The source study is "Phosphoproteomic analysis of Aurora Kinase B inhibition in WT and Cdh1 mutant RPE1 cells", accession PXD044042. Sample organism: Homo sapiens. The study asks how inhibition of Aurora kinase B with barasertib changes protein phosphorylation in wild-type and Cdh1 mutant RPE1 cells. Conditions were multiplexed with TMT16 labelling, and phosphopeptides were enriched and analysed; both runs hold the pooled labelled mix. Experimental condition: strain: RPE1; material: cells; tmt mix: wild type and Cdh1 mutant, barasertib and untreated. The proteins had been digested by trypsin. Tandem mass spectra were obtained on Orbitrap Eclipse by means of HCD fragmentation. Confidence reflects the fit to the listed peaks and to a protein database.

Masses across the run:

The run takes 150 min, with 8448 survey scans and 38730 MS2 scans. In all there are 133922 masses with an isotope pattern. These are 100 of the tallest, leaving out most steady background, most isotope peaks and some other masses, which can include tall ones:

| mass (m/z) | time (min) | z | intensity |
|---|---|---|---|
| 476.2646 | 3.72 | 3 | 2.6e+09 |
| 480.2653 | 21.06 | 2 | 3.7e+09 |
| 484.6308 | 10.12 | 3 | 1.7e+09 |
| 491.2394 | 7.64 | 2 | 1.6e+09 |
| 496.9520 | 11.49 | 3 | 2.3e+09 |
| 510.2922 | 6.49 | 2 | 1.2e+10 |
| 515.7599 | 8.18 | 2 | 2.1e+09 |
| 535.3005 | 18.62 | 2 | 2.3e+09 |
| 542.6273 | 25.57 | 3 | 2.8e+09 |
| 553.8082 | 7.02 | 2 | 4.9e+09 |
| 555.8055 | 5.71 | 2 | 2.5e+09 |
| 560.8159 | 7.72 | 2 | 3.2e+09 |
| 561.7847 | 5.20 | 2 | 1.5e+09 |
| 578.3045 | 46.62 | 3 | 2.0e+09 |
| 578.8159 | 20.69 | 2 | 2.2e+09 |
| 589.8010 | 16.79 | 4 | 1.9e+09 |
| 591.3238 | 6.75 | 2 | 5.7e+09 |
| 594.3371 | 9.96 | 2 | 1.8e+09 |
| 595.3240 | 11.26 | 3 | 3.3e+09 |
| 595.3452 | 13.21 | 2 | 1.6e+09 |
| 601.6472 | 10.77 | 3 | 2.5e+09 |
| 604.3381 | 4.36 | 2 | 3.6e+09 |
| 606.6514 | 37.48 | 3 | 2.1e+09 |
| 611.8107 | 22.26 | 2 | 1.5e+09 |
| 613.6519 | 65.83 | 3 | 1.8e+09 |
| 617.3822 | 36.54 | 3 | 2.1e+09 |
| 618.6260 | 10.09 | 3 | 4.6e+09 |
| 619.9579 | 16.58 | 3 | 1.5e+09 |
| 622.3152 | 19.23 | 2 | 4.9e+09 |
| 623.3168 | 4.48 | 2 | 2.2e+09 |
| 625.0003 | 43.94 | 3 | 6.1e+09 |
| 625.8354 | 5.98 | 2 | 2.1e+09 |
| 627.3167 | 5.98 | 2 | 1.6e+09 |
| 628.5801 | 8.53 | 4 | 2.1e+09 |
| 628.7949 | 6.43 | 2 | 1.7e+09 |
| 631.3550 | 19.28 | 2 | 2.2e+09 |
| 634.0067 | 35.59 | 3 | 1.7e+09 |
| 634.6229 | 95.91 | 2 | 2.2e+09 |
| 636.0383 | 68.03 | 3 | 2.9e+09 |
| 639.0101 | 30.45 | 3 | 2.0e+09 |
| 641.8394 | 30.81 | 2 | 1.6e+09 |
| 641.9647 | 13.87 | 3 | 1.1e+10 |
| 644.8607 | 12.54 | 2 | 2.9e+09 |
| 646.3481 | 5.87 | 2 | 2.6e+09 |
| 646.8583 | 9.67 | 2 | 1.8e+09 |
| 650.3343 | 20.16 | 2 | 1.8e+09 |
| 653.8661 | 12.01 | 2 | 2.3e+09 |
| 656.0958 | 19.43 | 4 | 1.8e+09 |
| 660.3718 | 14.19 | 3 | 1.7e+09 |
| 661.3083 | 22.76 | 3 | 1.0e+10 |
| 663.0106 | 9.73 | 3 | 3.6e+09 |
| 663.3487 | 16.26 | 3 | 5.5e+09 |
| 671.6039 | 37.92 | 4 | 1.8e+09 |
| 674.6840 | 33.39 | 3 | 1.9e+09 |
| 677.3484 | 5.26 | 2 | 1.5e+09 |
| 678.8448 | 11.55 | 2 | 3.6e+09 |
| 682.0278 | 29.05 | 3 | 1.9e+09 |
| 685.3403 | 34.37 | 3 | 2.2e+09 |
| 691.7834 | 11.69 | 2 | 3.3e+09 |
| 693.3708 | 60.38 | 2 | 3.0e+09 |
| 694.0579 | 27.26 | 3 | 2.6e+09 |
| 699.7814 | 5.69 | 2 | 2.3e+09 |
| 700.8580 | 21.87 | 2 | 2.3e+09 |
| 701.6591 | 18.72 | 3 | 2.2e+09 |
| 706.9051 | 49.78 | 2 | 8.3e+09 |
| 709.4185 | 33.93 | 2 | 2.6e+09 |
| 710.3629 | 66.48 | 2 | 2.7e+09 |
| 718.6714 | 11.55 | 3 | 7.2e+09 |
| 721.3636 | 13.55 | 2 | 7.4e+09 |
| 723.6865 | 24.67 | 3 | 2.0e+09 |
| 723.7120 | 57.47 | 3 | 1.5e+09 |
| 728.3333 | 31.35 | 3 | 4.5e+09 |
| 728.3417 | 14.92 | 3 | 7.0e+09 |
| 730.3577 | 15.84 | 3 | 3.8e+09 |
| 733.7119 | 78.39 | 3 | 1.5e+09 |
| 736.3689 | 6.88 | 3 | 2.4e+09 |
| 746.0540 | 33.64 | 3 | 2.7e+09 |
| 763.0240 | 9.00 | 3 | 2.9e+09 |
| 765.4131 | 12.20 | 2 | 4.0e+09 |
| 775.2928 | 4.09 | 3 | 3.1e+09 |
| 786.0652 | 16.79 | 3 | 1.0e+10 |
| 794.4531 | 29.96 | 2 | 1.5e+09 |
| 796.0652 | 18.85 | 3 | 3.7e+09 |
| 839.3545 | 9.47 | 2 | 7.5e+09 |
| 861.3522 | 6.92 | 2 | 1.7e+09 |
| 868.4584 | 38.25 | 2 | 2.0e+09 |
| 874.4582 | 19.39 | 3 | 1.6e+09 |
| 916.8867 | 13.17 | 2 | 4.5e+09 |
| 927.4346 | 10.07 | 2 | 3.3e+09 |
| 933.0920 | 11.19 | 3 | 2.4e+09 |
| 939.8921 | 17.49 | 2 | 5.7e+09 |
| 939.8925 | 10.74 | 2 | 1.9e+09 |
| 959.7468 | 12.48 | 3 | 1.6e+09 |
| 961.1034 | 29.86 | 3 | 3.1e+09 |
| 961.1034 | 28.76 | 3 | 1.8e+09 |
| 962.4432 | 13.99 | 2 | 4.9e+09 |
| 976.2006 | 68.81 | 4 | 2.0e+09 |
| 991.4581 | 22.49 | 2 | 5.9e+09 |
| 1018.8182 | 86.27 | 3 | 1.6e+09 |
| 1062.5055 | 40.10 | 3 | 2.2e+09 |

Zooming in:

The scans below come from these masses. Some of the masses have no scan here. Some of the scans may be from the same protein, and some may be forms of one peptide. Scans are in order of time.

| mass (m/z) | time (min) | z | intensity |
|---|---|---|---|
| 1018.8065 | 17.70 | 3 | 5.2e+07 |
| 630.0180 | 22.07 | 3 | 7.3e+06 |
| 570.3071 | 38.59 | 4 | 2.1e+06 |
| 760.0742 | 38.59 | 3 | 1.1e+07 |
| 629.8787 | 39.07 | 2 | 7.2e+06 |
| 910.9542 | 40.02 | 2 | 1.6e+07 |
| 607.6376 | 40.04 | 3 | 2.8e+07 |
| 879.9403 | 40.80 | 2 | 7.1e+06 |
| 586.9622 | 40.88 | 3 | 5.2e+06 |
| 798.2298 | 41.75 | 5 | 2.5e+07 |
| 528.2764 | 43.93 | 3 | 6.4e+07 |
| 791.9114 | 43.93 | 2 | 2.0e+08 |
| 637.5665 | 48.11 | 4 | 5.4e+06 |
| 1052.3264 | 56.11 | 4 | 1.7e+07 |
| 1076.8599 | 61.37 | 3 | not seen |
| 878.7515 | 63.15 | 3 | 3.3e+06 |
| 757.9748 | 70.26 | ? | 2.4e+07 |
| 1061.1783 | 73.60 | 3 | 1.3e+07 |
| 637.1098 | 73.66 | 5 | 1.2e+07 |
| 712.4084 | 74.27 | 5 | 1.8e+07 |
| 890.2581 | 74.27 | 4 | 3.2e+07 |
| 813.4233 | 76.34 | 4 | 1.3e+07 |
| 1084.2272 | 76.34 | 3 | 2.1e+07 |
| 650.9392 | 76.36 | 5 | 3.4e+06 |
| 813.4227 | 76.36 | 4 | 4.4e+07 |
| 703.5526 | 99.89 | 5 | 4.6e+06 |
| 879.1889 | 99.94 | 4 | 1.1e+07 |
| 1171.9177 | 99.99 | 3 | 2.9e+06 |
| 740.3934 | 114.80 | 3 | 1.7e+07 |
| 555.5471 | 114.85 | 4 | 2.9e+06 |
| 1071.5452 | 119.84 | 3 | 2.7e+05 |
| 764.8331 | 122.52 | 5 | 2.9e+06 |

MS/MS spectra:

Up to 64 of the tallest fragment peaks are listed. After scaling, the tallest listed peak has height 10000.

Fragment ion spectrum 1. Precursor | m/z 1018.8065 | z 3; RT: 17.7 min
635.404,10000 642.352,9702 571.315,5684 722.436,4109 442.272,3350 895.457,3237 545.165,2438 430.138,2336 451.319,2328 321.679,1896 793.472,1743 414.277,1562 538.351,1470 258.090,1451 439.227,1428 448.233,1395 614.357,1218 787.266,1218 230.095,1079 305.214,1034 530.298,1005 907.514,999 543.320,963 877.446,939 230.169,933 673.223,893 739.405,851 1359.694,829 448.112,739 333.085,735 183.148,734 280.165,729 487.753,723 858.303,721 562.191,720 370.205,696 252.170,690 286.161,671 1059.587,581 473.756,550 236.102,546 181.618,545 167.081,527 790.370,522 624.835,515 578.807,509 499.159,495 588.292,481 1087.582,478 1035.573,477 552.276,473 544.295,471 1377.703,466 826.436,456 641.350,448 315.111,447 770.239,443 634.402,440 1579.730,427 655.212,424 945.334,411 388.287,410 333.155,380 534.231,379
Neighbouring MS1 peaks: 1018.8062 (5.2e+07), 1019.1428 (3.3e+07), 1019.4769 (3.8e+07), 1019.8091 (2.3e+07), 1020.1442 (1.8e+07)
Assigned peaks: 451.319 y1 +K(+304.21), 538.351 y2 +S, 635.404 y3 +P, 722.436 y4 +S, 793.472 y5 +A, 907.514 y6 +N, 1035.573 y7 +Q, 1579.730 y12, 790.370 y12^2, 442.272 b1 +(+304.21)-H, 571.315 b2 +E, 286.161 b2^2, 642.352 b3 +A, 321.679 b3^2, 739.405 b4 +P, 370.205 b4^2, 826.436 b5 +S, 895.457 b6-H3PO4, 448.233 b6-H3PO4^2, 1377.703 b11-H3PO4, 414.277 a1, 543.320 a2, 614.357 a3, 230.095 int PC(+57.02)-CO, 258.090 int PC(+57.02), 315.111 int PC(+57.02)G, 333.085 int C(+57.02)GD, 430.138 int PC(+57.02)GD, 448.112 int C(+57.02)GDD, 545.165 int PC(+57.02)GDD, 673.223 int PC(+57.02)GDDQ, 305.214 tag ion
Rank 1: (+304.21)-HEAPSS(+79.97)PISGQPC(+57.02)GDDQNASPSK(+304.21)
ID confidence: 98%
From: Nuclear receptor corepressor 1 (NCOR1, O75376)

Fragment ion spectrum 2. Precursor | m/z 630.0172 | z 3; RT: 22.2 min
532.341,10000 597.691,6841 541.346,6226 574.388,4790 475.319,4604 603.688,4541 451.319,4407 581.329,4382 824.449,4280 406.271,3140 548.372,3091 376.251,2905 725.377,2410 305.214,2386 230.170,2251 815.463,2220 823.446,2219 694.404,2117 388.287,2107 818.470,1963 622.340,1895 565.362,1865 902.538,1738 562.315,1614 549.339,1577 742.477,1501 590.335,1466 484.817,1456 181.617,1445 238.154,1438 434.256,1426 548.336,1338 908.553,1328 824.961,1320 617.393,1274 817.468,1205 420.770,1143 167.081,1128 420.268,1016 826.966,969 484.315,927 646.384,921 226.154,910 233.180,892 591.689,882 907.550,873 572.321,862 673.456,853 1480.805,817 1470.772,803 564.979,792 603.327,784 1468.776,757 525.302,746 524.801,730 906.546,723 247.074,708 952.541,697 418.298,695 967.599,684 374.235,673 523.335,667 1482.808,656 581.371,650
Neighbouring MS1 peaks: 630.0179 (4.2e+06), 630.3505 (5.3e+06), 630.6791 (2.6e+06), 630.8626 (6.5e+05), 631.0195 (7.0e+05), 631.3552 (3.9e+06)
Assigned peaks: nothing assigned
Rank 1: unassigned

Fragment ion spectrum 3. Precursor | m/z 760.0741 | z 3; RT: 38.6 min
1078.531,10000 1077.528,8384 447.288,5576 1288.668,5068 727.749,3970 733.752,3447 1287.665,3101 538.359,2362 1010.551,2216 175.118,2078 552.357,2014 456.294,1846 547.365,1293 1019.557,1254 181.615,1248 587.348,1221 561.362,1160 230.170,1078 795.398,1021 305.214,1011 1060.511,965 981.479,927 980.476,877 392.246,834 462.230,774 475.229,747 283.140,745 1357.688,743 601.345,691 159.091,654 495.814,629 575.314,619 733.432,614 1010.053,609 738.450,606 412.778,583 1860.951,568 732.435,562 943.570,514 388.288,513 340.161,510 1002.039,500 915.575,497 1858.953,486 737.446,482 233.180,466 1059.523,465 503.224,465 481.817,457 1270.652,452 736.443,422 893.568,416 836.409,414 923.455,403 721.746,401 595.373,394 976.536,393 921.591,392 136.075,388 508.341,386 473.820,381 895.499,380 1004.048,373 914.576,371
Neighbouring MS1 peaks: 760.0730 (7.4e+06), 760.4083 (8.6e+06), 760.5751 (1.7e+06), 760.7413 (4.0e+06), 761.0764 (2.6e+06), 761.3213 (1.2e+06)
Assigned peaks: 175.118 y1 +R, 462.230 y4 +GTE, 575.314 y5 +L, 795.398 y7 +GY, 923.455 y8 +Q, 980.476 y9 +G, 1077.528 y10 +P, 1287.665 y12 +PI, 392.246 b1 +(+304.21)-S, 412.778 b2^2 +K(+304.21), 601.345 b5^2 +S(+79.97)PI, 1059.523 y10-H2O, 1060.511 y10-NH3, 893.568 b3-H3PO4, 447.288 b3-H3PO4^2, 495.814 b4-H3PO4^2, 552.357 b5-H3PO4^2, 283.140 int PGQ, 340.161 int PGQG, 503.224 int PGQGY, 136.075 imm(Y), 305.214 tag ion, 981.479 y9+i, 1078.531 y10+i
Rank 1: (+304.21)-SK(+304.21)S(+79.97)PIPGQGYLGTER
ID confidence: 99%
From: Nuclear receptor corepressor 1 (NCOR1, O75376)

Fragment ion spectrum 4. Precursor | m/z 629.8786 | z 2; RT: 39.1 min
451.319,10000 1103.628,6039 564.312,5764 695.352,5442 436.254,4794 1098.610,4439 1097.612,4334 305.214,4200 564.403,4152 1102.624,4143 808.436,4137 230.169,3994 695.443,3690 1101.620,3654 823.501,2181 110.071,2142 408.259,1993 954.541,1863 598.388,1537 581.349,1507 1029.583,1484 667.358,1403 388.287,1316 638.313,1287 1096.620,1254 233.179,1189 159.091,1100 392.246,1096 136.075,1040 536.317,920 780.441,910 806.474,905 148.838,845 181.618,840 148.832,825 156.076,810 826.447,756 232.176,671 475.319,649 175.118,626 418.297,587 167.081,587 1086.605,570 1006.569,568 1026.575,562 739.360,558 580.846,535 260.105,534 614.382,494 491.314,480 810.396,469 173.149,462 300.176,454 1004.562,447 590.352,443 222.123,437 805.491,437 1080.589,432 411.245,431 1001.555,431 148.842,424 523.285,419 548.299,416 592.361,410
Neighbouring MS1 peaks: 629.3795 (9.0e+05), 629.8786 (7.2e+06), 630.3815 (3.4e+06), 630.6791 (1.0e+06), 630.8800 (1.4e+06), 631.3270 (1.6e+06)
Assigned peaks: nothing assigned
Rank 1: no confident match

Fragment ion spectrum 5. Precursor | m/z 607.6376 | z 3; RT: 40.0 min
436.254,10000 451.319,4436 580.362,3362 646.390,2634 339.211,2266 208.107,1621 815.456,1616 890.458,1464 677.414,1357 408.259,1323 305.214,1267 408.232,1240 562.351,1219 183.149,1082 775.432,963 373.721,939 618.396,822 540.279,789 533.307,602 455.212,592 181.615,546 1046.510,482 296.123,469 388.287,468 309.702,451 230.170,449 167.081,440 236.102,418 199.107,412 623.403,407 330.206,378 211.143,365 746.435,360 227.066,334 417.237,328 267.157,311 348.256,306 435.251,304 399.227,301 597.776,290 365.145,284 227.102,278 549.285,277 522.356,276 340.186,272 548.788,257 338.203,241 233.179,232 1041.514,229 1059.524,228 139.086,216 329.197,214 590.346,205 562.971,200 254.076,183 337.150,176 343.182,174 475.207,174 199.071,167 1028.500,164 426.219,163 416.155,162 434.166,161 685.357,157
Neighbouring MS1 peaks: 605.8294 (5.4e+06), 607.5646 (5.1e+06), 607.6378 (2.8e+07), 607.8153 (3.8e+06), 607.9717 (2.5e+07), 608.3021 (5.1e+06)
Assigned peaks: 451.319 y1 +K(+304.21), 580.362 y2 +E, 677.414 y3 +P, 339.211 y3^2, 436.254 b1 +(+304.21)-M, 533.307 b2 +P, 646.390 b3 +I, 775.432 b4 +E, 890.458 b5 +D, 562.351 y2-H2O, 330.206 y3-H2O^2, 746.435 y4-H3PO4, 373.721 y4-H3PO4^2, 417.237 y5-H3PO4^2, 1046.510 b7-H3PO4, 408.259 a1, 618.396 a3, 183.149 int PI-CO, 199.107 int PE-CO, 211.143 int PI, 227.102 int PE, 340.186 int PIE, 455.212 int PIED, 305.214 tag ion
Rank 1: (+304.21)-MPIEDSS(+79.97)PEK(+304.21)
ID confidence: 98%
From: Nuclear receptor corepressor 1 (NCOR1, O75376)

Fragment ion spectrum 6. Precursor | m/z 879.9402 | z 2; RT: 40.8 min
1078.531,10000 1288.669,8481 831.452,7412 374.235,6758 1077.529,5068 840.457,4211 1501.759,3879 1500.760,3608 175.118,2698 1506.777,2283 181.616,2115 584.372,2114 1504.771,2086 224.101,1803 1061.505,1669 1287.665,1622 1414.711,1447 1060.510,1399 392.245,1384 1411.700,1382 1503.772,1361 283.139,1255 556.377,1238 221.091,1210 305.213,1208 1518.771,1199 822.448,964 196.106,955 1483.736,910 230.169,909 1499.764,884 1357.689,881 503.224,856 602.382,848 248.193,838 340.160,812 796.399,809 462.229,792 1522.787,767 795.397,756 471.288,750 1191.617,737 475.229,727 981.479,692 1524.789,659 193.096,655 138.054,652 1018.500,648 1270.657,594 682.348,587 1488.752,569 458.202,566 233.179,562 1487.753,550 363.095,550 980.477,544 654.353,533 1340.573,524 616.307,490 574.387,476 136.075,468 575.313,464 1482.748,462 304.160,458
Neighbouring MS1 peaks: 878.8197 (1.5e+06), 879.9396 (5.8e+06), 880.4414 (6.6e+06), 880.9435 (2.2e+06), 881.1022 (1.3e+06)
Compared with scan 3, the neutral mass is about 519.33 Da lighter. The peaks in common include that scan's y1, y4, y5, y7, y9, y10 and y12.
Assigned peaks: 175.118 y1 +R, 304.160 y2 +E, 462.229 y4 +GT, 575.313 y5 +L, 795.397 y7 +GY, 980.477 y9 +GQ, 1077.529 y10 +P, 1287.665 y12 +PI, 682.348 b3 +(+304.21)-S(+79.97)PI, 1060.510 y10-NH3, 471.288 b2-H3PO4, 584.372 b3-H3PO4, 654.353 a3, 136.075 imm(Y), 305.213 tag ion, 1061.505 y10-NH3+i
Rank 1: (+304.21)-S(+79.97)PIPGQGYLGTER
ID confidence: 99%
From: Nuclear receptor corepressor 1 (NCOR1, O75376)

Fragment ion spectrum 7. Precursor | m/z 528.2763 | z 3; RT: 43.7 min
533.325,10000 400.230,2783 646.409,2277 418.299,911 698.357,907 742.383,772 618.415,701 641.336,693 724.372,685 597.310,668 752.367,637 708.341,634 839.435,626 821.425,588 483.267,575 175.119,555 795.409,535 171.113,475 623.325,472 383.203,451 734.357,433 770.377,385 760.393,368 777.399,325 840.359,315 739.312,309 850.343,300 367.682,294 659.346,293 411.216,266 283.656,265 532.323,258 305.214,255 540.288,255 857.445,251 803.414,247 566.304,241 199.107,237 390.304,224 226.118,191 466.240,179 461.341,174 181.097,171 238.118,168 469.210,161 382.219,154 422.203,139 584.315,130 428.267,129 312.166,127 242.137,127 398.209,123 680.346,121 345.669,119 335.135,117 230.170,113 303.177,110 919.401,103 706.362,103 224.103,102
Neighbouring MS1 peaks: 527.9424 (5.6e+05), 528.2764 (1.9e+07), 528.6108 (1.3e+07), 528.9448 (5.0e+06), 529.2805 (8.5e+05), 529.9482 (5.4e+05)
Assigned peaks: 175.119 y1 +R, 303.177 y2 +Q, 400.230 y3 +P, 739.312 y6 +GTT(+79.97), 840.359 y7 +T, 469.210 y8^2 +P, 418.299 b1 +(+304.21)-L, 533.325 b2 +D, 646.409 b3 +I, 382.219 y3-H2O, 383.203 y3-NH3, 483.267 y4-H3PO4, 242.137 y4-H3PO4^2, 584.315 y5-H3PO4, 641.336 y6-H3PO4, 742.383 y7-H3PO4, 839.435 y8-H3PO4, 919.401 y8-H2O, 390.304 a1, 618.415 a3, 171.113 int PT-CO, 181.097 int PT-H2O, 199.107 int PT, 226.118 int PQ, 305.214 tag ion
Rank 1: (+304.21)-LDIPTGTT(+79.97)PQR
ID confidence: 98%
From: Kinesin-like protein KIF11 (KIF11, P52732)

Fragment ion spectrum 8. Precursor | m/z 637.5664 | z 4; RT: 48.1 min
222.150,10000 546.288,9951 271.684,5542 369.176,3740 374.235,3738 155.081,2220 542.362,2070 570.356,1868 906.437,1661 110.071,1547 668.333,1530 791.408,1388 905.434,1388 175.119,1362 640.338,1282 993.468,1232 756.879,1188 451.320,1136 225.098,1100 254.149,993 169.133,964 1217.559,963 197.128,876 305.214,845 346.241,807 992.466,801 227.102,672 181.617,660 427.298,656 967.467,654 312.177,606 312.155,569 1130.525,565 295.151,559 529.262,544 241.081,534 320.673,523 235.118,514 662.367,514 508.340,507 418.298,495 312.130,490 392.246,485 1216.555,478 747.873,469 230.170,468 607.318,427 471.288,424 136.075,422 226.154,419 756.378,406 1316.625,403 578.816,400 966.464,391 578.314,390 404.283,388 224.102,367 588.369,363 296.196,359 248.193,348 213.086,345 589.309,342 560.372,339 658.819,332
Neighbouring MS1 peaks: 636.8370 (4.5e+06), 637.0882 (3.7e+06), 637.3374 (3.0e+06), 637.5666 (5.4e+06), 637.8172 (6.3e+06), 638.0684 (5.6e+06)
Assigned peaks: 175.119 y1 +R, 312.177 y2 +H, 546.288 y4 +PH, 905.434 y7 +PFD, 992.466 y8 +S, 1216.555 y10 +SH, 756.378 y13^2 +PVV, 668.333 b3 +(+304.21)-S(+79.97)PV, 295.151 y2-NH3, 529.262 y4-NH3, 471.288 b2-H3PO4, 570.356 b3-H3PO4, 640.338 a3, 254.149 int VPG, 296.196 int PVV, 312.130 int SHS, 312.155 int VDP, 369.176 int PGVD, 607.318 int PVVSHS, 110.071 imm(H), 305.214 tag ion
Rank 1: (+304.21)-S(+79.97)PVPGVDPVVSHSPFDPHHR
ID confidence: 90%
From: Nuclear receptor corepressor 1 (NCOR1, O75376)

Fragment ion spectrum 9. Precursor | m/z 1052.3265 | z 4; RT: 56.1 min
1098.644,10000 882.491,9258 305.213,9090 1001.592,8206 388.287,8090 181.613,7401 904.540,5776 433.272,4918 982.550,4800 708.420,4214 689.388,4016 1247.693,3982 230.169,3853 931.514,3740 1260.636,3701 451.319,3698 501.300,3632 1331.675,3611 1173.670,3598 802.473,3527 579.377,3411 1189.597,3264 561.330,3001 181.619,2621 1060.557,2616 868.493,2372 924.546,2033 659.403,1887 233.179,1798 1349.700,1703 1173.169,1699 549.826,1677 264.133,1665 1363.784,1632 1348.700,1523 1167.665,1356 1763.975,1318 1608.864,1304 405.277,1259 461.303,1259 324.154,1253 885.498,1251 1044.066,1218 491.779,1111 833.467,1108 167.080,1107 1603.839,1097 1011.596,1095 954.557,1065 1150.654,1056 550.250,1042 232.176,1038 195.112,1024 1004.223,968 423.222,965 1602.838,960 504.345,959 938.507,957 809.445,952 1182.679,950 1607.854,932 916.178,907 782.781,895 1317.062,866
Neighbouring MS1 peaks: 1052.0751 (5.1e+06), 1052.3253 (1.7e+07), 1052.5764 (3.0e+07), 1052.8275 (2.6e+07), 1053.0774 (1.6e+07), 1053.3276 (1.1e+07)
Assigned peaks: 451.319 y1 +K(+304.21), 579.377 y2 +Q, 708.420 y3 +E, 904.540 y5 +PV, 1001.592 y6 +P, 501.300 y6^2, 1098.644 y7 +P, 549.826 y7^2, 433.272 b1 +(+304.21)-Q, 561.330 b2 +Q, 689.388 b3 +Q, 802.473 b4 +L, 931.514 b5 +E, 1060.557 b6 +E, 1189.597 b7 +E, 1260.636 b8 +A, 1331.675 b9 +A, 1763.975 b10 +K(+304.21), 882.491 b10^2, 1044.066 b13^2 +PPE, 1167.665 y8-H3PO4, 1363.784 y10-H3PO4, 1011.596 y13-H3PO4^2, 1173.169 y16-H3PO4^2, 405.277 a1, 195.112 int PP, 324.154 int PPE, 423.222 int PPVE, 504.345 int AK(+304.21), 550.250 int PPEPE, 659.403 int PEK(+304.21), 885.498 int PEPEK(+304.21), 982.550 int PPEPEK(+304.21), 305.213 tag ion, 1173.670 y16-H3PO4^2+i
Rank 1: (+304.21)-QQQLEEEAAK(+304.21)PPEPEK(+304.21)PVS(+79.97)PPPVEQK(+304.21)
ID confidence: 99%
From: Nuclear receptor corepressor 1 (NCOR1, O75376)

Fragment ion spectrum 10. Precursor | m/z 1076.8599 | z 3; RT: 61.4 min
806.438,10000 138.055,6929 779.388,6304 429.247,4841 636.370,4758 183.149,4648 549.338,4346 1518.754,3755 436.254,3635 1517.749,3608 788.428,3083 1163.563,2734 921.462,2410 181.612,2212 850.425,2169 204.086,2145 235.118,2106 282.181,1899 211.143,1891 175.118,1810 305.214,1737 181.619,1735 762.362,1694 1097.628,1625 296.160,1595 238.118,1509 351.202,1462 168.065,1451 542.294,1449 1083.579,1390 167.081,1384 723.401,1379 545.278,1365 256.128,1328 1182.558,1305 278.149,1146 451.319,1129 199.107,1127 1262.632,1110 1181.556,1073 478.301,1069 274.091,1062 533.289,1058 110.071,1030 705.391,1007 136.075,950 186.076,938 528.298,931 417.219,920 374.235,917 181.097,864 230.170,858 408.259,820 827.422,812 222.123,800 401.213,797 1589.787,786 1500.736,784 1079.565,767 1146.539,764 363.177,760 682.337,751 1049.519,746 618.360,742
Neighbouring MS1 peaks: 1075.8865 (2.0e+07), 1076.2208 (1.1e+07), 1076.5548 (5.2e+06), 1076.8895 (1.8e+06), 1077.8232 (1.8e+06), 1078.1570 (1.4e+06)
Assigned peaks: 175.118 y1 +R, 417.219 y3 +QN, 545.278 y4 +Q, 682.337 y5 +H, 779.388 y6 +P, 850.425 y7 +A, 921.462 y8 +A, 1049.519 y9 +Q, 1163.563 y10 +N, 1262.632 y11 +V, 1517.749 y14 +PSA, 436.254 b1 +(+304.21)-M, 549.338 b2 +L, 636.370 b3 +S, 723.401 b4 +S, 762.362 y6-NH3, 1146.539 y10-NH3, 1500.736 y14-NH3, 618.360 b3-H2O, 705.391 b4-H2O, 806.438 b5-H3PO4, 1181.556 b8-H2O, 408.259 a1, 181.097 int PT-H2O, 183.149 int PI-CO, 199.107 int PT, 211.143 int PI, 235.118 int PH, 238.118 int APS-H2O, 256.128 int APS, 278.149 int PPT-H2O, 282.181 int PIA, 296.160 int PPT, 363.177 int PHQ, 110.071 imm(H), 305.214 tag ion, 1182.558 b8-H2O+i, 1518.754 y14+i
Rank 1: (+304.21)-MLSST(+79.97)PPTPIAC(+57.02)APSAVNQAAPHQQNR
ID confidence: 95%
From: Nuclear receptor corepressor 1 (NCOR1, O75376)

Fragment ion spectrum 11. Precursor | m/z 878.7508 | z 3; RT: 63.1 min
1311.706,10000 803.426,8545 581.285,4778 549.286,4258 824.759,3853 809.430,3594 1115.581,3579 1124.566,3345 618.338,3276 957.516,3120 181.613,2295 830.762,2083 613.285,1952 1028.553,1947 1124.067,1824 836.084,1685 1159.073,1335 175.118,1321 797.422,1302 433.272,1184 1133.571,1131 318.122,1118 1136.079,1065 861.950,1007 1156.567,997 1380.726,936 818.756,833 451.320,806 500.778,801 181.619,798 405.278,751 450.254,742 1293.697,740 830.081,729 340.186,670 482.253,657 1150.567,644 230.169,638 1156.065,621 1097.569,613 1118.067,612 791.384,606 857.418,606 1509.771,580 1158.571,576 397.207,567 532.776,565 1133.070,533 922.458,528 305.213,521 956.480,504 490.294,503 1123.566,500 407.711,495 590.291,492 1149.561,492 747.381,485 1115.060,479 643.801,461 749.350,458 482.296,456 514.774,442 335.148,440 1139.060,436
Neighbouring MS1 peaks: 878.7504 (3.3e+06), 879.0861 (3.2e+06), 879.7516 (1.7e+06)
Assigned peaks: 175.118 y1 +R, 335.148 y2 +C(+57.02), 618.338 y5 +GLI, 747.381 y6 +E, 957.516 y8 +PL, 1028.553 y9 +A, 1115.581 y10 +S, 1311.706 y12 +PV, 433.272 b1 +(+304.21)-Q, 490.294 b2 +G, 318.122 y2-NH3, 1097.569 y10-H2O, 549.286 y10-H2O^2, 1293.697 y12-H2O, 1380.726 y13-H3PO4, 1509.771 y14-H3PO4, 613.285 b8-H3PO4^2, 405.278 a1, 857.418 parent-CH4SO^3, 340.186 int PLE, 397.207 int PLEG, 305.213 tag ion
Rank 1: (+304.21)-QGM(+15.99)SM(+15.99)RES(+79.97)PVSAPLEGLIC(+57.02)R
ID confidence: 95%
From: Nuclear receptor corepressor 1 (NCOR1, O75376)

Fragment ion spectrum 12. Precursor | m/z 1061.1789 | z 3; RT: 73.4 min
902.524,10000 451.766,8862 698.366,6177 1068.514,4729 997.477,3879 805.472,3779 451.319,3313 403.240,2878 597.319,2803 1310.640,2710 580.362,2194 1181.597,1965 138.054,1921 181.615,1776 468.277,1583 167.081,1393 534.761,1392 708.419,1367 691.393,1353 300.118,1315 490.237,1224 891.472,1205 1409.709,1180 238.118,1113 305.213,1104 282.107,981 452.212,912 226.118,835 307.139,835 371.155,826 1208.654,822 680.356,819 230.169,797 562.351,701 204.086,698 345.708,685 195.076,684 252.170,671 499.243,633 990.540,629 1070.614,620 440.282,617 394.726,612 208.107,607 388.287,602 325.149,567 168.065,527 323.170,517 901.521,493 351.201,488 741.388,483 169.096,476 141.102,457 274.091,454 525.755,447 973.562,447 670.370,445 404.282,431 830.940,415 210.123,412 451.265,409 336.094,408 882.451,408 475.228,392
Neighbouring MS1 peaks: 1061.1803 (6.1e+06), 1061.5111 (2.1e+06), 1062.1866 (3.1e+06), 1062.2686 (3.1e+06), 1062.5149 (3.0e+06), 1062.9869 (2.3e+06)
Assigned peaks: 451.319 y1 +K(+304.21), 580.362 y2 +E, 708.419 y3 +Q, 805.472 y4 +P, 403.240 y4^2, 902.524 y5 +P, 451.766 y5^2, 973.562 y6 +A, 1070.614 y7 +P, 468.277 b1 +(+304.21)-Y, 597.319 b2 +E, 698.366 b3 +T, 882.451 b5 +PS, 997.477 b6 +D, 1068.514 b7 +A, 1181.597 b8 +I, 1310.640 b9 +E, 1409.709 b10 +V, 562.351 y2-H2O, 691.393 y3-NH3, 345.708 y3-H2O^2, 394.726 y4-NH3^2, 680.356 b3-H2O, 440.282 a1, 670.370 a3, 141.102 int PA-CO, 169.096 int PA, 226.118 int PQ, 282.107 int PSD-H2O, 300.118 int PSD, 323.170 int PPQ, 336.094 int S(+79.97)PA, 371.155 int PSDA, 452.212 int PPQE, 305.213 tag ion
Rank 1: (+304.21)-YETPSDAIEVIS(+79.97)PASS(+79.97)PAPPQEK(+304.21)
ID confidence: 55%
Other possibilities: (+304.21)-YETPSDAIEVISPAS(+79.97)S(+79.97)PAPPQEK(+304.21) (prob. 25%); (+304.21)-YETPSDAIEVIS(+79.97)PAS(+79.97)SPAPPQEK(+304.21) (prob. 15%)
Too few site-determining ions to place the modification firmly.
From: Nuclear receptor corepressor 1 (NCOR1, O75376)

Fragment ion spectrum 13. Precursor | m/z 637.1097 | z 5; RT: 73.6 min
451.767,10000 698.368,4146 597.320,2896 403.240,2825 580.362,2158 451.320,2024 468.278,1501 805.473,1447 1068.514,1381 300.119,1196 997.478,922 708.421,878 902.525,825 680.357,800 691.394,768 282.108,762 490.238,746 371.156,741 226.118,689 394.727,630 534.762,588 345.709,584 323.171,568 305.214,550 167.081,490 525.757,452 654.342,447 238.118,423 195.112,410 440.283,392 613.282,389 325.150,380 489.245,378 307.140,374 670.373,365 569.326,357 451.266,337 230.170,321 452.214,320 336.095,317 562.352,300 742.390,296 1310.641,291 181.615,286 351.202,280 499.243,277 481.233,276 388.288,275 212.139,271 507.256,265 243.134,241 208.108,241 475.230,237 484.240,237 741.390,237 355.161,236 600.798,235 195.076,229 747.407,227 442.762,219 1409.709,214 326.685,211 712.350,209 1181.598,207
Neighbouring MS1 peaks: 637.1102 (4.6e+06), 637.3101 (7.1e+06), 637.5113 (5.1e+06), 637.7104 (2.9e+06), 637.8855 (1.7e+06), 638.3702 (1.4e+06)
Assigned peaks: 451.320 y1 +K(+304.21), 580.362 y2 +E, 708.421 y3 +Q, 805.473 y4 +P, 403.240 y4^2, 902.525 y5 +P, 451.767 y5^2, 468.278 b1 +(+304.21)-Y, 597.320 b2 +E, 698.368 b3 +T, 997.478 b6 +PSD, 1068.514 b7 +A, 1181.598 b8 +I, 1310.641 b9 +E, 1409.709 b10 +V, 562.352 y2-H2O, 691.394 y3-NH3, 345.709 y3-H2O^2, 394.727 y4-NH3^2, 442.762 y5-H2O^2, 680.357 b3-H2O, 440.283 a1, 569.326 a2, 670.373 a3, 195.112 int PP, 226.118 int PQ, 243.134 int IE, 282.108 int PSD-H2O, 300.119 int PSD, 323.171 int PPQ, 336.095 int S(+79.97)PA, 355.161 int PQE, 371.156 int PSDA, 452.214 int PPQE, 484.240 int PSDAI, 613.282 int PSDAIE, 305.214 tag ion
Rank 1: (+304.21)-YETPSDAIEVIS(+79.97)PASS(+79.97)PAPPQEK(+304.21)
ID confidence: 65%
Other possibilities: (+304.21)-YETPSDAIEVISPAS(+79.97)S(+79.97)PAPPQEK(+304.21) (prob. 20%); (+304.21)-YETPSDAIEVIS(+79.97)PAS(+79.97)SPAPPQEK(+304.21) (prob. 15%)
Too few site-determining ions to place the modification firmly.
From: Nuclear receptor corepressor 1 (NCOR1, O75376)

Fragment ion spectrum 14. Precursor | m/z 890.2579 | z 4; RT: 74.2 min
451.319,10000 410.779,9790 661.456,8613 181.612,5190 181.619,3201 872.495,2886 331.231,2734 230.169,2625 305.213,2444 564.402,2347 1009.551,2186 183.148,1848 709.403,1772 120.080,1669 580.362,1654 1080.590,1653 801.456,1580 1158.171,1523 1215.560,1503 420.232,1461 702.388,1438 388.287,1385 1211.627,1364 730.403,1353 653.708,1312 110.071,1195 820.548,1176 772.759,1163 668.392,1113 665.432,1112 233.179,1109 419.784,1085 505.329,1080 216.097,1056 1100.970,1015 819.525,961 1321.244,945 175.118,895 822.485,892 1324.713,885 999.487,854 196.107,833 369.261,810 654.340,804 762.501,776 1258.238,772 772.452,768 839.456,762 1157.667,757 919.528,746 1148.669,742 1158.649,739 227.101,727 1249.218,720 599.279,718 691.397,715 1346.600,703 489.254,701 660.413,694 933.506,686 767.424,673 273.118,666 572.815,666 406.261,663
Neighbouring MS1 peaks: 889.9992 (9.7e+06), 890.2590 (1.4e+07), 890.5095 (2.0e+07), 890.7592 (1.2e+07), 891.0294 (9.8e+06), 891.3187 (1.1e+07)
Assigned peaks: 451.319 y1 +K(+304.21), 564.402 y2 +I, 661.456 y3 +P, 331.231 y3^2, 762.501 y4 +T, 819.525 y5 +G, 1158.171 y19^2, 772.452 y19^3, 369.261 b1^2 +(+304.21)-K(+304.21), 572.815 b4^2 +T(+79.97)PE, 702.388 y11-NH3^2, 820.548 b2-H3PO4, 410.779 b2-H3PO4^2, 273.118 int SQG, 305.213 tag ion
Rank 1: (+304.21)-K(+304.21)T(+79.97)PEVVQSTRPIIEGSISQGTPIK(+304.21)
ID confidence: 90%
From: Nuclear receptor corepressor 1 (NCOR1, O75376)

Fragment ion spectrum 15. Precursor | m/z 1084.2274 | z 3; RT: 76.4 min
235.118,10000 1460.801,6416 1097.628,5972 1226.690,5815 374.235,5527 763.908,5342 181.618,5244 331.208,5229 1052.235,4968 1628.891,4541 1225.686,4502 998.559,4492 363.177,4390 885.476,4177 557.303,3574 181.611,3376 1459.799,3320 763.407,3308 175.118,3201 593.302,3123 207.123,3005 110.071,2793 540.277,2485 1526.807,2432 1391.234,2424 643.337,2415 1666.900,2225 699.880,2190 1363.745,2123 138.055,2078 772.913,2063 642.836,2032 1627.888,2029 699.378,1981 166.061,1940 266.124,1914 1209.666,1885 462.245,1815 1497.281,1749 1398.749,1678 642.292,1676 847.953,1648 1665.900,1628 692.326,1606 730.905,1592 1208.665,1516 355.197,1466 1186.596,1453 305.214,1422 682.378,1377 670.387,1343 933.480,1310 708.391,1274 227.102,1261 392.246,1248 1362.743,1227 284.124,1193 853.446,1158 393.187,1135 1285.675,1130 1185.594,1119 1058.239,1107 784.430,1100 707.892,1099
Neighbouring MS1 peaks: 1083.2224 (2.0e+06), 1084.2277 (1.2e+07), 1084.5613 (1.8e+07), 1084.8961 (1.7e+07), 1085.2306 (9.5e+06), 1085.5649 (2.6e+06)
Assigned peaks: 175.118 y1 +R, 331.208 y3 +GV, 557.303 y5 +PE, 670.387 y6 +L, 784.430 y7 +N, 885.476 y8 +T, 998.559 y9 +I, 1097.628 y10 +V, 1225.686 y11 +Q, 1362.743 y12 +H, 1459.799 y13 +P, 1627.888 y15 +PA, 642.292 b7^2, 540.277 y5-NH3, 1208.665 y11-NH3, 1185.594 b7-H3PO4, 593.302 b7-H3PO4^2, 642.836 b8-H3PO4^2, 699.378 b9-H3PO4^2, 763.407 b10-H3PO4^2, 284.124 int PEG, 363.177 int PHQ, 462.245 int PHQV, 110.071 imm(H), 305.214 tag ion, 643.337 b8-H3PO4^2+i, 699.880 b9-H3PO4^2+i, 763.908 b10-H3PO4^2+i, 1186.596 b7-H3PO4+i, 1209.666 y11-NH3+i, 1226.690 y11+i
Rank 1: (+304.21)-S(+79.97)PNREWEVLQPAPHQVITNLPEGVR
ID confidence: 99%
From: Nuclear receptor corepressor 1 (NCOR1, O75376)

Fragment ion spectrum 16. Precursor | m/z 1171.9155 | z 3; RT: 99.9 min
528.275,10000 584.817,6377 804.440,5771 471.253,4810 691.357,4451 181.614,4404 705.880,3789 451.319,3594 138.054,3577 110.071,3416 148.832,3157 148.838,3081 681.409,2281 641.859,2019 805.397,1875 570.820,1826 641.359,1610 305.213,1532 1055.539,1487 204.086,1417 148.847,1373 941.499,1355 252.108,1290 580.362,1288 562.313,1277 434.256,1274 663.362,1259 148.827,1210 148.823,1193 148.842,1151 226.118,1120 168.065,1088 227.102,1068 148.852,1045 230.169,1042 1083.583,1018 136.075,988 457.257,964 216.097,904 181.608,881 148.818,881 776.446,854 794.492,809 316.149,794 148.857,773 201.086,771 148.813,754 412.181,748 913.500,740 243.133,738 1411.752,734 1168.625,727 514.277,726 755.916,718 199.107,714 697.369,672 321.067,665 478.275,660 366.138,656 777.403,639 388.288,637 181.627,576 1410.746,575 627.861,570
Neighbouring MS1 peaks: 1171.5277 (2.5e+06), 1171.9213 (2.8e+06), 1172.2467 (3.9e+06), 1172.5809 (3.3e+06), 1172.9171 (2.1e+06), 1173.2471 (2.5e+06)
Assigned peaks: 451.319 y1 +K(+304.21), 580.362 y2 +E, 681.409 y3 +T, 794.492 y4 +I, 1083.583 y7 +SSD, 434.256 b1 +(+304.21)-E, 562.313 b2 +Q, 691.357 b3 +E, 804.440 b4 +L, 941.499 b5 +H, 471.253 b5^2, 1055.539 b6 +N, 528.275 b6^2, 1168.625 b7 +L, 584.817 b7^2, 641.359 b8^2 +L, 1410.746 b9 +E, 705.880 b9^2, 697.369 b9-NH3^2, 663.362 a3, 776.446 a4, 913.500 a5, 201.086 int EA, 216.097 int SQ, 243.133 int EL, 252.108 int HN, 316.149 int SDI, 321.067 int C(+57.02)C(+57.02), 478.275 int LHNL, 110.071 imm(H), 305.213 tag ion, 641.859 b8^2+i, 1411.752 b9+i
Rank 1: (+304.21)-EQELHNLLEVVSQC(+57.02)C(+57.02)EASSSDITEK(+304.21)
ID confidence: 99%
From: Kinesin-like protein KIF11 (KIF11, P52732)

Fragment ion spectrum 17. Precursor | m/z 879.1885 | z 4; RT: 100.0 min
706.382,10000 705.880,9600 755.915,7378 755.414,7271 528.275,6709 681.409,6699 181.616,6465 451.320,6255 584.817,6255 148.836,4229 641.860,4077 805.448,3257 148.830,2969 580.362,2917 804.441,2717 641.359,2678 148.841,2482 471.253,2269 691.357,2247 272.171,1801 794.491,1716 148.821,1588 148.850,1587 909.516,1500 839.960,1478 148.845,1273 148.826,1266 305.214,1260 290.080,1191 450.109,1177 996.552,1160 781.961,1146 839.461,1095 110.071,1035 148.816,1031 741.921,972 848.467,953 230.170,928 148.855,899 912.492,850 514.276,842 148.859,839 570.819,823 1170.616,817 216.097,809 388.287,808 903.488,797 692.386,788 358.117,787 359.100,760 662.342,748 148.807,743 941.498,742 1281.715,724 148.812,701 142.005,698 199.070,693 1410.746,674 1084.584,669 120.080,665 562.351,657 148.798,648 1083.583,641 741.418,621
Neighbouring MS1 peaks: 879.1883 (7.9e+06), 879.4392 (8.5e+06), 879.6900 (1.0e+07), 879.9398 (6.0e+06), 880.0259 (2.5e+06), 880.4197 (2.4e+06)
Same neutral mass as scan 16, at another charge and at about the same time. Shared peaks include that scan's b8^2, b9, b9^2, y1, y2, y3, y4 and y7.
Assigned peaks: 451.320 y1 +K(+304.21), 580.362 y2 +E, 681.409 y3 +T, 794.491 y4 +I, 909.516 y5 +D, 996.552 y6 +S, 1083.583 y7 +S, 1170.616 y8 +S, 691.357 b3 +(+304.21)-EQE, 804.441 b4 +L, 941.498 b5 +H, 471.253 b5^2, 528.275 b6^2 +N, 584.817 b7^2 +L, 1281.715 b8 +L, 641.359 b8^2, 1410.746 b9 +E, 705.880 b9^2, 755.414 b10^2 +V, 848.467 b12^2 +VS, 912.492 b13^2 +Q, 562.351 y2-H2O, 839.461 b12-H2O^2, 903.488 b13-H2O^2, 216.097 int SQ, 290.080 int C(+57.02)E, 450.109 int C(+57.02)C(+57.02)E, 110.071 imm(H), 305.214 tag ion, 641.860 b8^2+i, 706.382 b9^2+i, 755.915 b10^2+i, 839.960 b12-H2O^2+i, 1084.584 y7+i
Rank 1: (+304.21)-EQELHNLLEVVSQC(+57.02)C(+57.02)EASSSDITEK(+304.21)
ID confidence: 99%
From: Kinesin-like protein KIF11 (KIF11, P52732)

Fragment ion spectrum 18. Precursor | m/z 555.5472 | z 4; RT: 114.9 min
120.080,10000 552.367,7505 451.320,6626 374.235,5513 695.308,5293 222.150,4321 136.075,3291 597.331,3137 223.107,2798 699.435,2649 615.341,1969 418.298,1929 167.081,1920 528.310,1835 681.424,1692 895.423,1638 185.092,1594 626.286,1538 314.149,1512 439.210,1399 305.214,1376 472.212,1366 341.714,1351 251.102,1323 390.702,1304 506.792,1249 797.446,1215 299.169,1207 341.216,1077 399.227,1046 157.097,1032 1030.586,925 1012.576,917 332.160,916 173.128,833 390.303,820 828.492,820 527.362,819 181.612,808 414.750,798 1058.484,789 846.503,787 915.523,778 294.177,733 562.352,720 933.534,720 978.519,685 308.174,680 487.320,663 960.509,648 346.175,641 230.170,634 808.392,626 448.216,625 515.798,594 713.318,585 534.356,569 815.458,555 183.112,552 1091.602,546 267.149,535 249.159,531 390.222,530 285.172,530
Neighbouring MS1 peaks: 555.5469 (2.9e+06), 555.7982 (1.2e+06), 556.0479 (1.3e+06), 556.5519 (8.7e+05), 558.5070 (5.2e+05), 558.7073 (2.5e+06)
Assigned peaks: 451.320 y1 +K(+304.21), 552.367 y2 +T, 699.435 y3 +F, 846.503 y4 +F, 933.534 y5 +S, 1030.586 y6 +P, 515.798 y6^2, 797.446 y11^2, 399.227 y11^4, 472.212 b1 +(+304.21)-S(+79.97), 626.286 b3 +PG, 713.318 b4 +S, 534.356 y2-H2O, 681.424 y3-H2O, 341.216 y3-H2O^2, 828.492 y4-H2O, 414.750 y4-H2O^2, 915.523 y5-H2O, 1012.576 y6-H2O, 506.792 y6-H2O^2, 528.310 b3-H3PO4, 615.341 b4-H3PO4, 695.308 b4-H2O, 808.392 b5-H2O, 815.458 b6-H3PO4, 895.423 b6-H2O, 978.519 b7-H3PO4, 1058.484 b7-H2O, 1091.602 b8-H3PO4, 157.097 int PS-CO, 167.081 int PS-H2O, 185.092 int PS, 223.107 int SY-CO, 251.102 int SY, 314.149 int PSF-H2O, 332.160 int PSF, 120.080 imm(F), 136.075 imm(Y), 305.214 tag ion
Rank 1: (+304.21)-S(+79.97)PGSISYLPSFFTK(+304.21)
ID confidence: 99%
From: Nuclear receptor corepressor 1 (NCOR1, O75376)

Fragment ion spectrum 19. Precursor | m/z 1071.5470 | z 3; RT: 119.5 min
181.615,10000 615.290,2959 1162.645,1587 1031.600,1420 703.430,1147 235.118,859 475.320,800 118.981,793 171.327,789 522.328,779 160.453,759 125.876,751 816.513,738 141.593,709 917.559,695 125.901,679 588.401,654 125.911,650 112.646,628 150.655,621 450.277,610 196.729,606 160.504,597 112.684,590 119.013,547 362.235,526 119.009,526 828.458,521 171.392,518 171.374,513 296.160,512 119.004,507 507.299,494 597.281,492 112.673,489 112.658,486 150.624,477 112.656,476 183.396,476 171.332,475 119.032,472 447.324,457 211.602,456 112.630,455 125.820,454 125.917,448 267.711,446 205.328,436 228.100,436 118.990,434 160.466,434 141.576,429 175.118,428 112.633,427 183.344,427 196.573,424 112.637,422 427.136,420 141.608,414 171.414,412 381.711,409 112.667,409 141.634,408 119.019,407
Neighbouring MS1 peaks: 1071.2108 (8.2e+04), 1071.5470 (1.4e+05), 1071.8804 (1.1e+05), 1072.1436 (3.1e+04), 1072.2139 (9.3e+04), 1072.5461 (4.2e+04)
Assigned peaks: 175.118 y1 +R, 615.290 y5, 362.235 b1 +(+304.21)-G, 475.320 b2 +I, 588.401 b3 +I, 703.430 b4 +D, 816.513 b5 +L, 917.559 b6 +T, 1031.600 b7 +N, 1162.645 b8 +M, 597.281 y5-H2O, 447.324 a2, 296.160 int PPT, 522.328 int PPTIL
Rank 1: (+304.21)-GIIDLTNMPPTILVPHPGGTST(+79.97)PPMDR as its M+1 isotope
ID confidence: 60%
Other possibilities: (+304.21)-GIIDLTNMPPTILVPHPGGTS(+79.97)TPPMDR as its M+1 isotope (prob. 15%); (+304.21)-GIIDLTNMPPTILVPHPGGT(+79.97)STPPMDR as its M+1 isotope (prob. 10%); (+304.21)-GIIDLTNMPPT(+79.97)ILVPHPGGTSTPPMDR as its M+1 isotope (prob. 5%)
Too few site-determining ions to place the modification firmly.
From: Nuclear receptor corepressor 1 (NCOR1, O75376)

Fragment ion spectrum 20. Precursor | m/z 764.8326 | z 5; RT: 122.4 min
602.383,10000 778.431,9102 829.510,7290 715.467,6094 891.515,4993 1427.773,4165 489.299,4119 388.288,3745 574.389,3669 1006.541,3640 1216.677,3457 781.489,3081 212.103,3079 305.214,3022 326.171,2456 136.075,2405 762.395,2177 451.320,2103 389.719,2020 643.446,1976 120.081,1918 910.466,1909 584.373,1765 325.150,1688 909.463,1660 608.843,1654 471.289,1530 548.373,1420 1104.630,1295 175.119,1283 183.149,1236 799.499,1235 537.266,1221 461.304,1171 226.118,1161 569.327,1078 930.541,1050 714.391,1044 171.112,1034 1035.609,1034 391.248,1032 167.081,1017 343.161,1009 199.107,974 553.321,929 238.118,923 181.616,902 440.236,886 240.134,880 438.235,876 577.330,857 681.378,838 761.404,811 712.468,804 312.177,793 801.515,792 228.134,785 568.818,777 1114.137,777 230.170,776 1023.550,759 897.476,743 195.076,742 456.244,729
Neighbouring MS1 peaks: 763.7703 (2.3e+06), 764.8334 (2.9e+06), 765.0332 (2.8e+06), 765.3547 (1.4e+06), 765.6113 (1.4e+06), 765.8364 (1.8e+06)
Assigned peaks: 175.119 y1 +R, 312.177 y2 +H, 440.236 y3 +Q, 553.321 y4 +L, 681.378 y5 +Q, 778.431 y6 +P, 389.719 y6^2, 891.515 y7 +L, 1006.541 y8 +D, 1216.677 y10 +PL, 608.843 y10^2, 1427.773 y12 +PN, 714.391 y12^2, 930.541 y13^2 +K(+304.21), 1035.609 y15^2 +PL, 489.299 b2 +(+304.21)-PS, 602.383 b3 +L, 715.467 b4 +L, 829.510 b5 +N, 761.404 y6-NH3, 1114.137 y17-NH3^2, 471.289 b2-H2O, 584.373 b3-H2O, 461.304 a2, 574.389 a3, 801.515 a5, 212.103 int NP, 226.118 int PQ, 228.134 int LN, 326.171 int PLD, 537.266 int PNPLD, 643.446 int PLK(+304.21), 305.214 tag ion
Rank 1: (+304.21)-PSLLNPT(+79.97)GSILVSSPLK(+304.21)PNPLDLPQLQHR
ID confidence: 55%
Other possibilities: (+304.21)-PSLLNPTGS(+79.97)ILVSSPLK(+304.21)PNPLDLPQLQHR (prob. 40%)
Too few site-determining ions to place the modification firmly.
From: Nuclear receptor corepressor 1 (NCOR1, O75376)

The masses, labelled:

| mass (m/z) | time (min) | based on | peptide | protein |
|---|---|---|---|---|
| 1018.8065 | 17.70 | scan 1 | (+304.21)-HEAPSS(+79.97)PISGQPC(+57.02)GDDQNASPSK(+304.21) | NCOR1 |
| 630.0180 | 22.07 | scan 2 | no label | - |
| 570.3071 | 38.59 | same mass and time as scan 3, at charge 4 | (+304.21)-SK(+304.21)S(+79.97)PIPGQGYLGTER | NCOR1 |
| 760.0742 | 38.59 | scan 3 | (+304.21)-SK(+304.21)S(+79.97)PIPGQGYLGTER | NCOR1 |
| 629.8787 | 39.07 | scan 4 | no label | - |
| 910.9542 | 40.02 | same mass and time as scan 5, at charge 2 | (+304.21)-MPIEDSS(+79.97)PEK(+304.21) | NCOR1 |
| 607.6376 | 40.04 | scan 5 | (+304.21)-MPIEDSS(+79.97)PEK(+304.21) | NCOR1 |
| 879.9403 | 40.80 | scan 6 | (+304.21)-S(+79.97)PIPGQGYLGTER | NCOR1 |
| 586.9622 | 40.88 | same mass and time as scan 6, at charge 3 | (+304.21)-S(+79.97)PIPGQGYLGTER | NCOR1 |
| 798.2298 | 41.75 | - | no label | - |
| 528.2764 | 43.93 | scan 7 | (+304.21)-LDIPTGTT(+79.97)PQR | KIF11 |
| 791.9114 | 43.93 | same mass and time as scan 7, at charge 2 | (+304.21)-LDIPTGTT(+79.97)PQR | KIF11 |
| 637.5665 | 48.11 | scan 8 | (+304.21)-S(+79.97)PVPGVDPVVSHSPFDPHHR | NCOR1 |
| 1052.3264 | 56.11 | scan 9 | (+304.21)-QQQLEEEAAK(+304.21)PPEPEK(+304.21)PVS(+79.97)PPPVEQK(+304.21) | NCOR1 |
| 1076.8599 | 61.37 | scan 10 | (+304.21)-MLSST(+79.97)PPTPIAC(+57.02)APSAVNQAAPHQQNR | NCOR1 |
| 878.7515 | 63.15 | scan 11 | (+304.21)-QGM(+15.99)SM(+15.99)RES(+79.97)PVSAPLEGLIC(+57.02)R | NCOR1 |
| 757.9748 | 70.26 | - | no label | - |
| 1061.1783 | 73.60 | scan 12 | (+304.21)-YETPSDAIEVIS(+79.97)PASS(+79.97)PAPPQEK(+304.21) (site uncertain) | NCOR1 |
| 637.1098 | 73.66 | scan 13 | (+304.21)-YETPSDAIEVIS(+79.97)PASS(+79.97)PAPPQEK(+304.21) (site uncertain) | NCOR1 |
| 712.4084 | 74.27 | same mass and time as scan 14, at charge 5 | (+304.21)-K(+304.21)T(+79.97)PEVVQSTRPIIEGSISQGTPIK(+304.21) | NCOR1 |
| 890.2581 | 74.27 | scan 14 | (+304.21)-K(+304.21)T(+79.97)PEVVQSTRPIIEGSISQGTPIK(+304.21) | NCOR1 |
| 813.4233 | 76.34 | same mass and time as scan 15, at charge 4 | (+304.21)-S(+79.97)PNREWEVLQPAPHQVITNLPEGVR | NCOR1 |
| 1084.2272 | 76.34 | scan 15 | (+304.21)-S(+79.97)PNREWEVLQPAPHQVITNLPEGVR | NCOR1 |
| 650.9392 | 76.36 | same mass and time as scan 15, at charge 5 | (+304.21)-S(+79.97)PNREWEVLQPAPHQVITNLPEGVR | NCOR1 |
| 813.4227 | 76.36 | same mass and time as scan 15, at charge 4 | (+304.21)-S(+79.97)PNREWEVLQPAPHQVITNLPEGVR | NCOR1 |
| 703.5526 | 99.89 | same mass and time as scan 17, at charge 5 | (+304.21)-EQELHNLLEVVSQC(+57.02)C(+57.02)EASSSDITEK(+304.21) | KIF11 |
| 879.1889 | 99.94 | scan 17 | (+304.21)-EQELHNLLEVVSQC(+57.02)C(+57.02)EASSSDITEK(+304.21) | KIF11 |
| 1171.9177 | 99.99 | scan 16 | (+304.21)-EQELHNLLEVVSQC(+57.02)C(+57.02)EASSSDITEK(+304.21) | KIF11 |
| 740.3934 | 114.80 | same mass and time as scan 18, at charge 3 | (+304.21)-S(+79.97)PGSISYLPSFFTK(+304.21) | NCOR1 |
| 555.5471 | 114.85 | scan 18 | (+304.21)-S(+79.97)PGSISYLPSFFTK(+304.21) | NCOR1 |
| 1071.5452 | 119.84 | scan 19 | (+304.21)-GIIDLTNMPPTILVPHPGGTST(+79.97)PPMDR as its M+1 isotope (site uncertain) | NCOR1 |
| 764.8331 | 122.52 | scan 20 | (+304.21)-PSLLNPT(+79.97)GSILVSSPLK(+304.21)PNPLDLPQLQHR (site uncertain) | NCOR1 |

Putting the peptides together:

- Scans 1, 3, 5, 6, 8, 9, 10, 11, 12, 13, 14, 15, 18, 19 and 20: 14 peptides of Nuclear receptor corepressor 1 (NCOR1, O75376). These scans cover residues 153-175, 206-231, 905-933, 999-1023, 1190-1199, 1256-1275, 1366-1389, 1533-1552, 1651-1677, 1966-1988, 2184-2197, 2335-2349 and 2392-2418 of its 2440 residues.
- Scans 7, 16 and 17: 2 peptides of Kinesin-like protein KIF11 (KIF11, P52732). These scans cover residues 841-865 and 919-929 of its 1056 residues.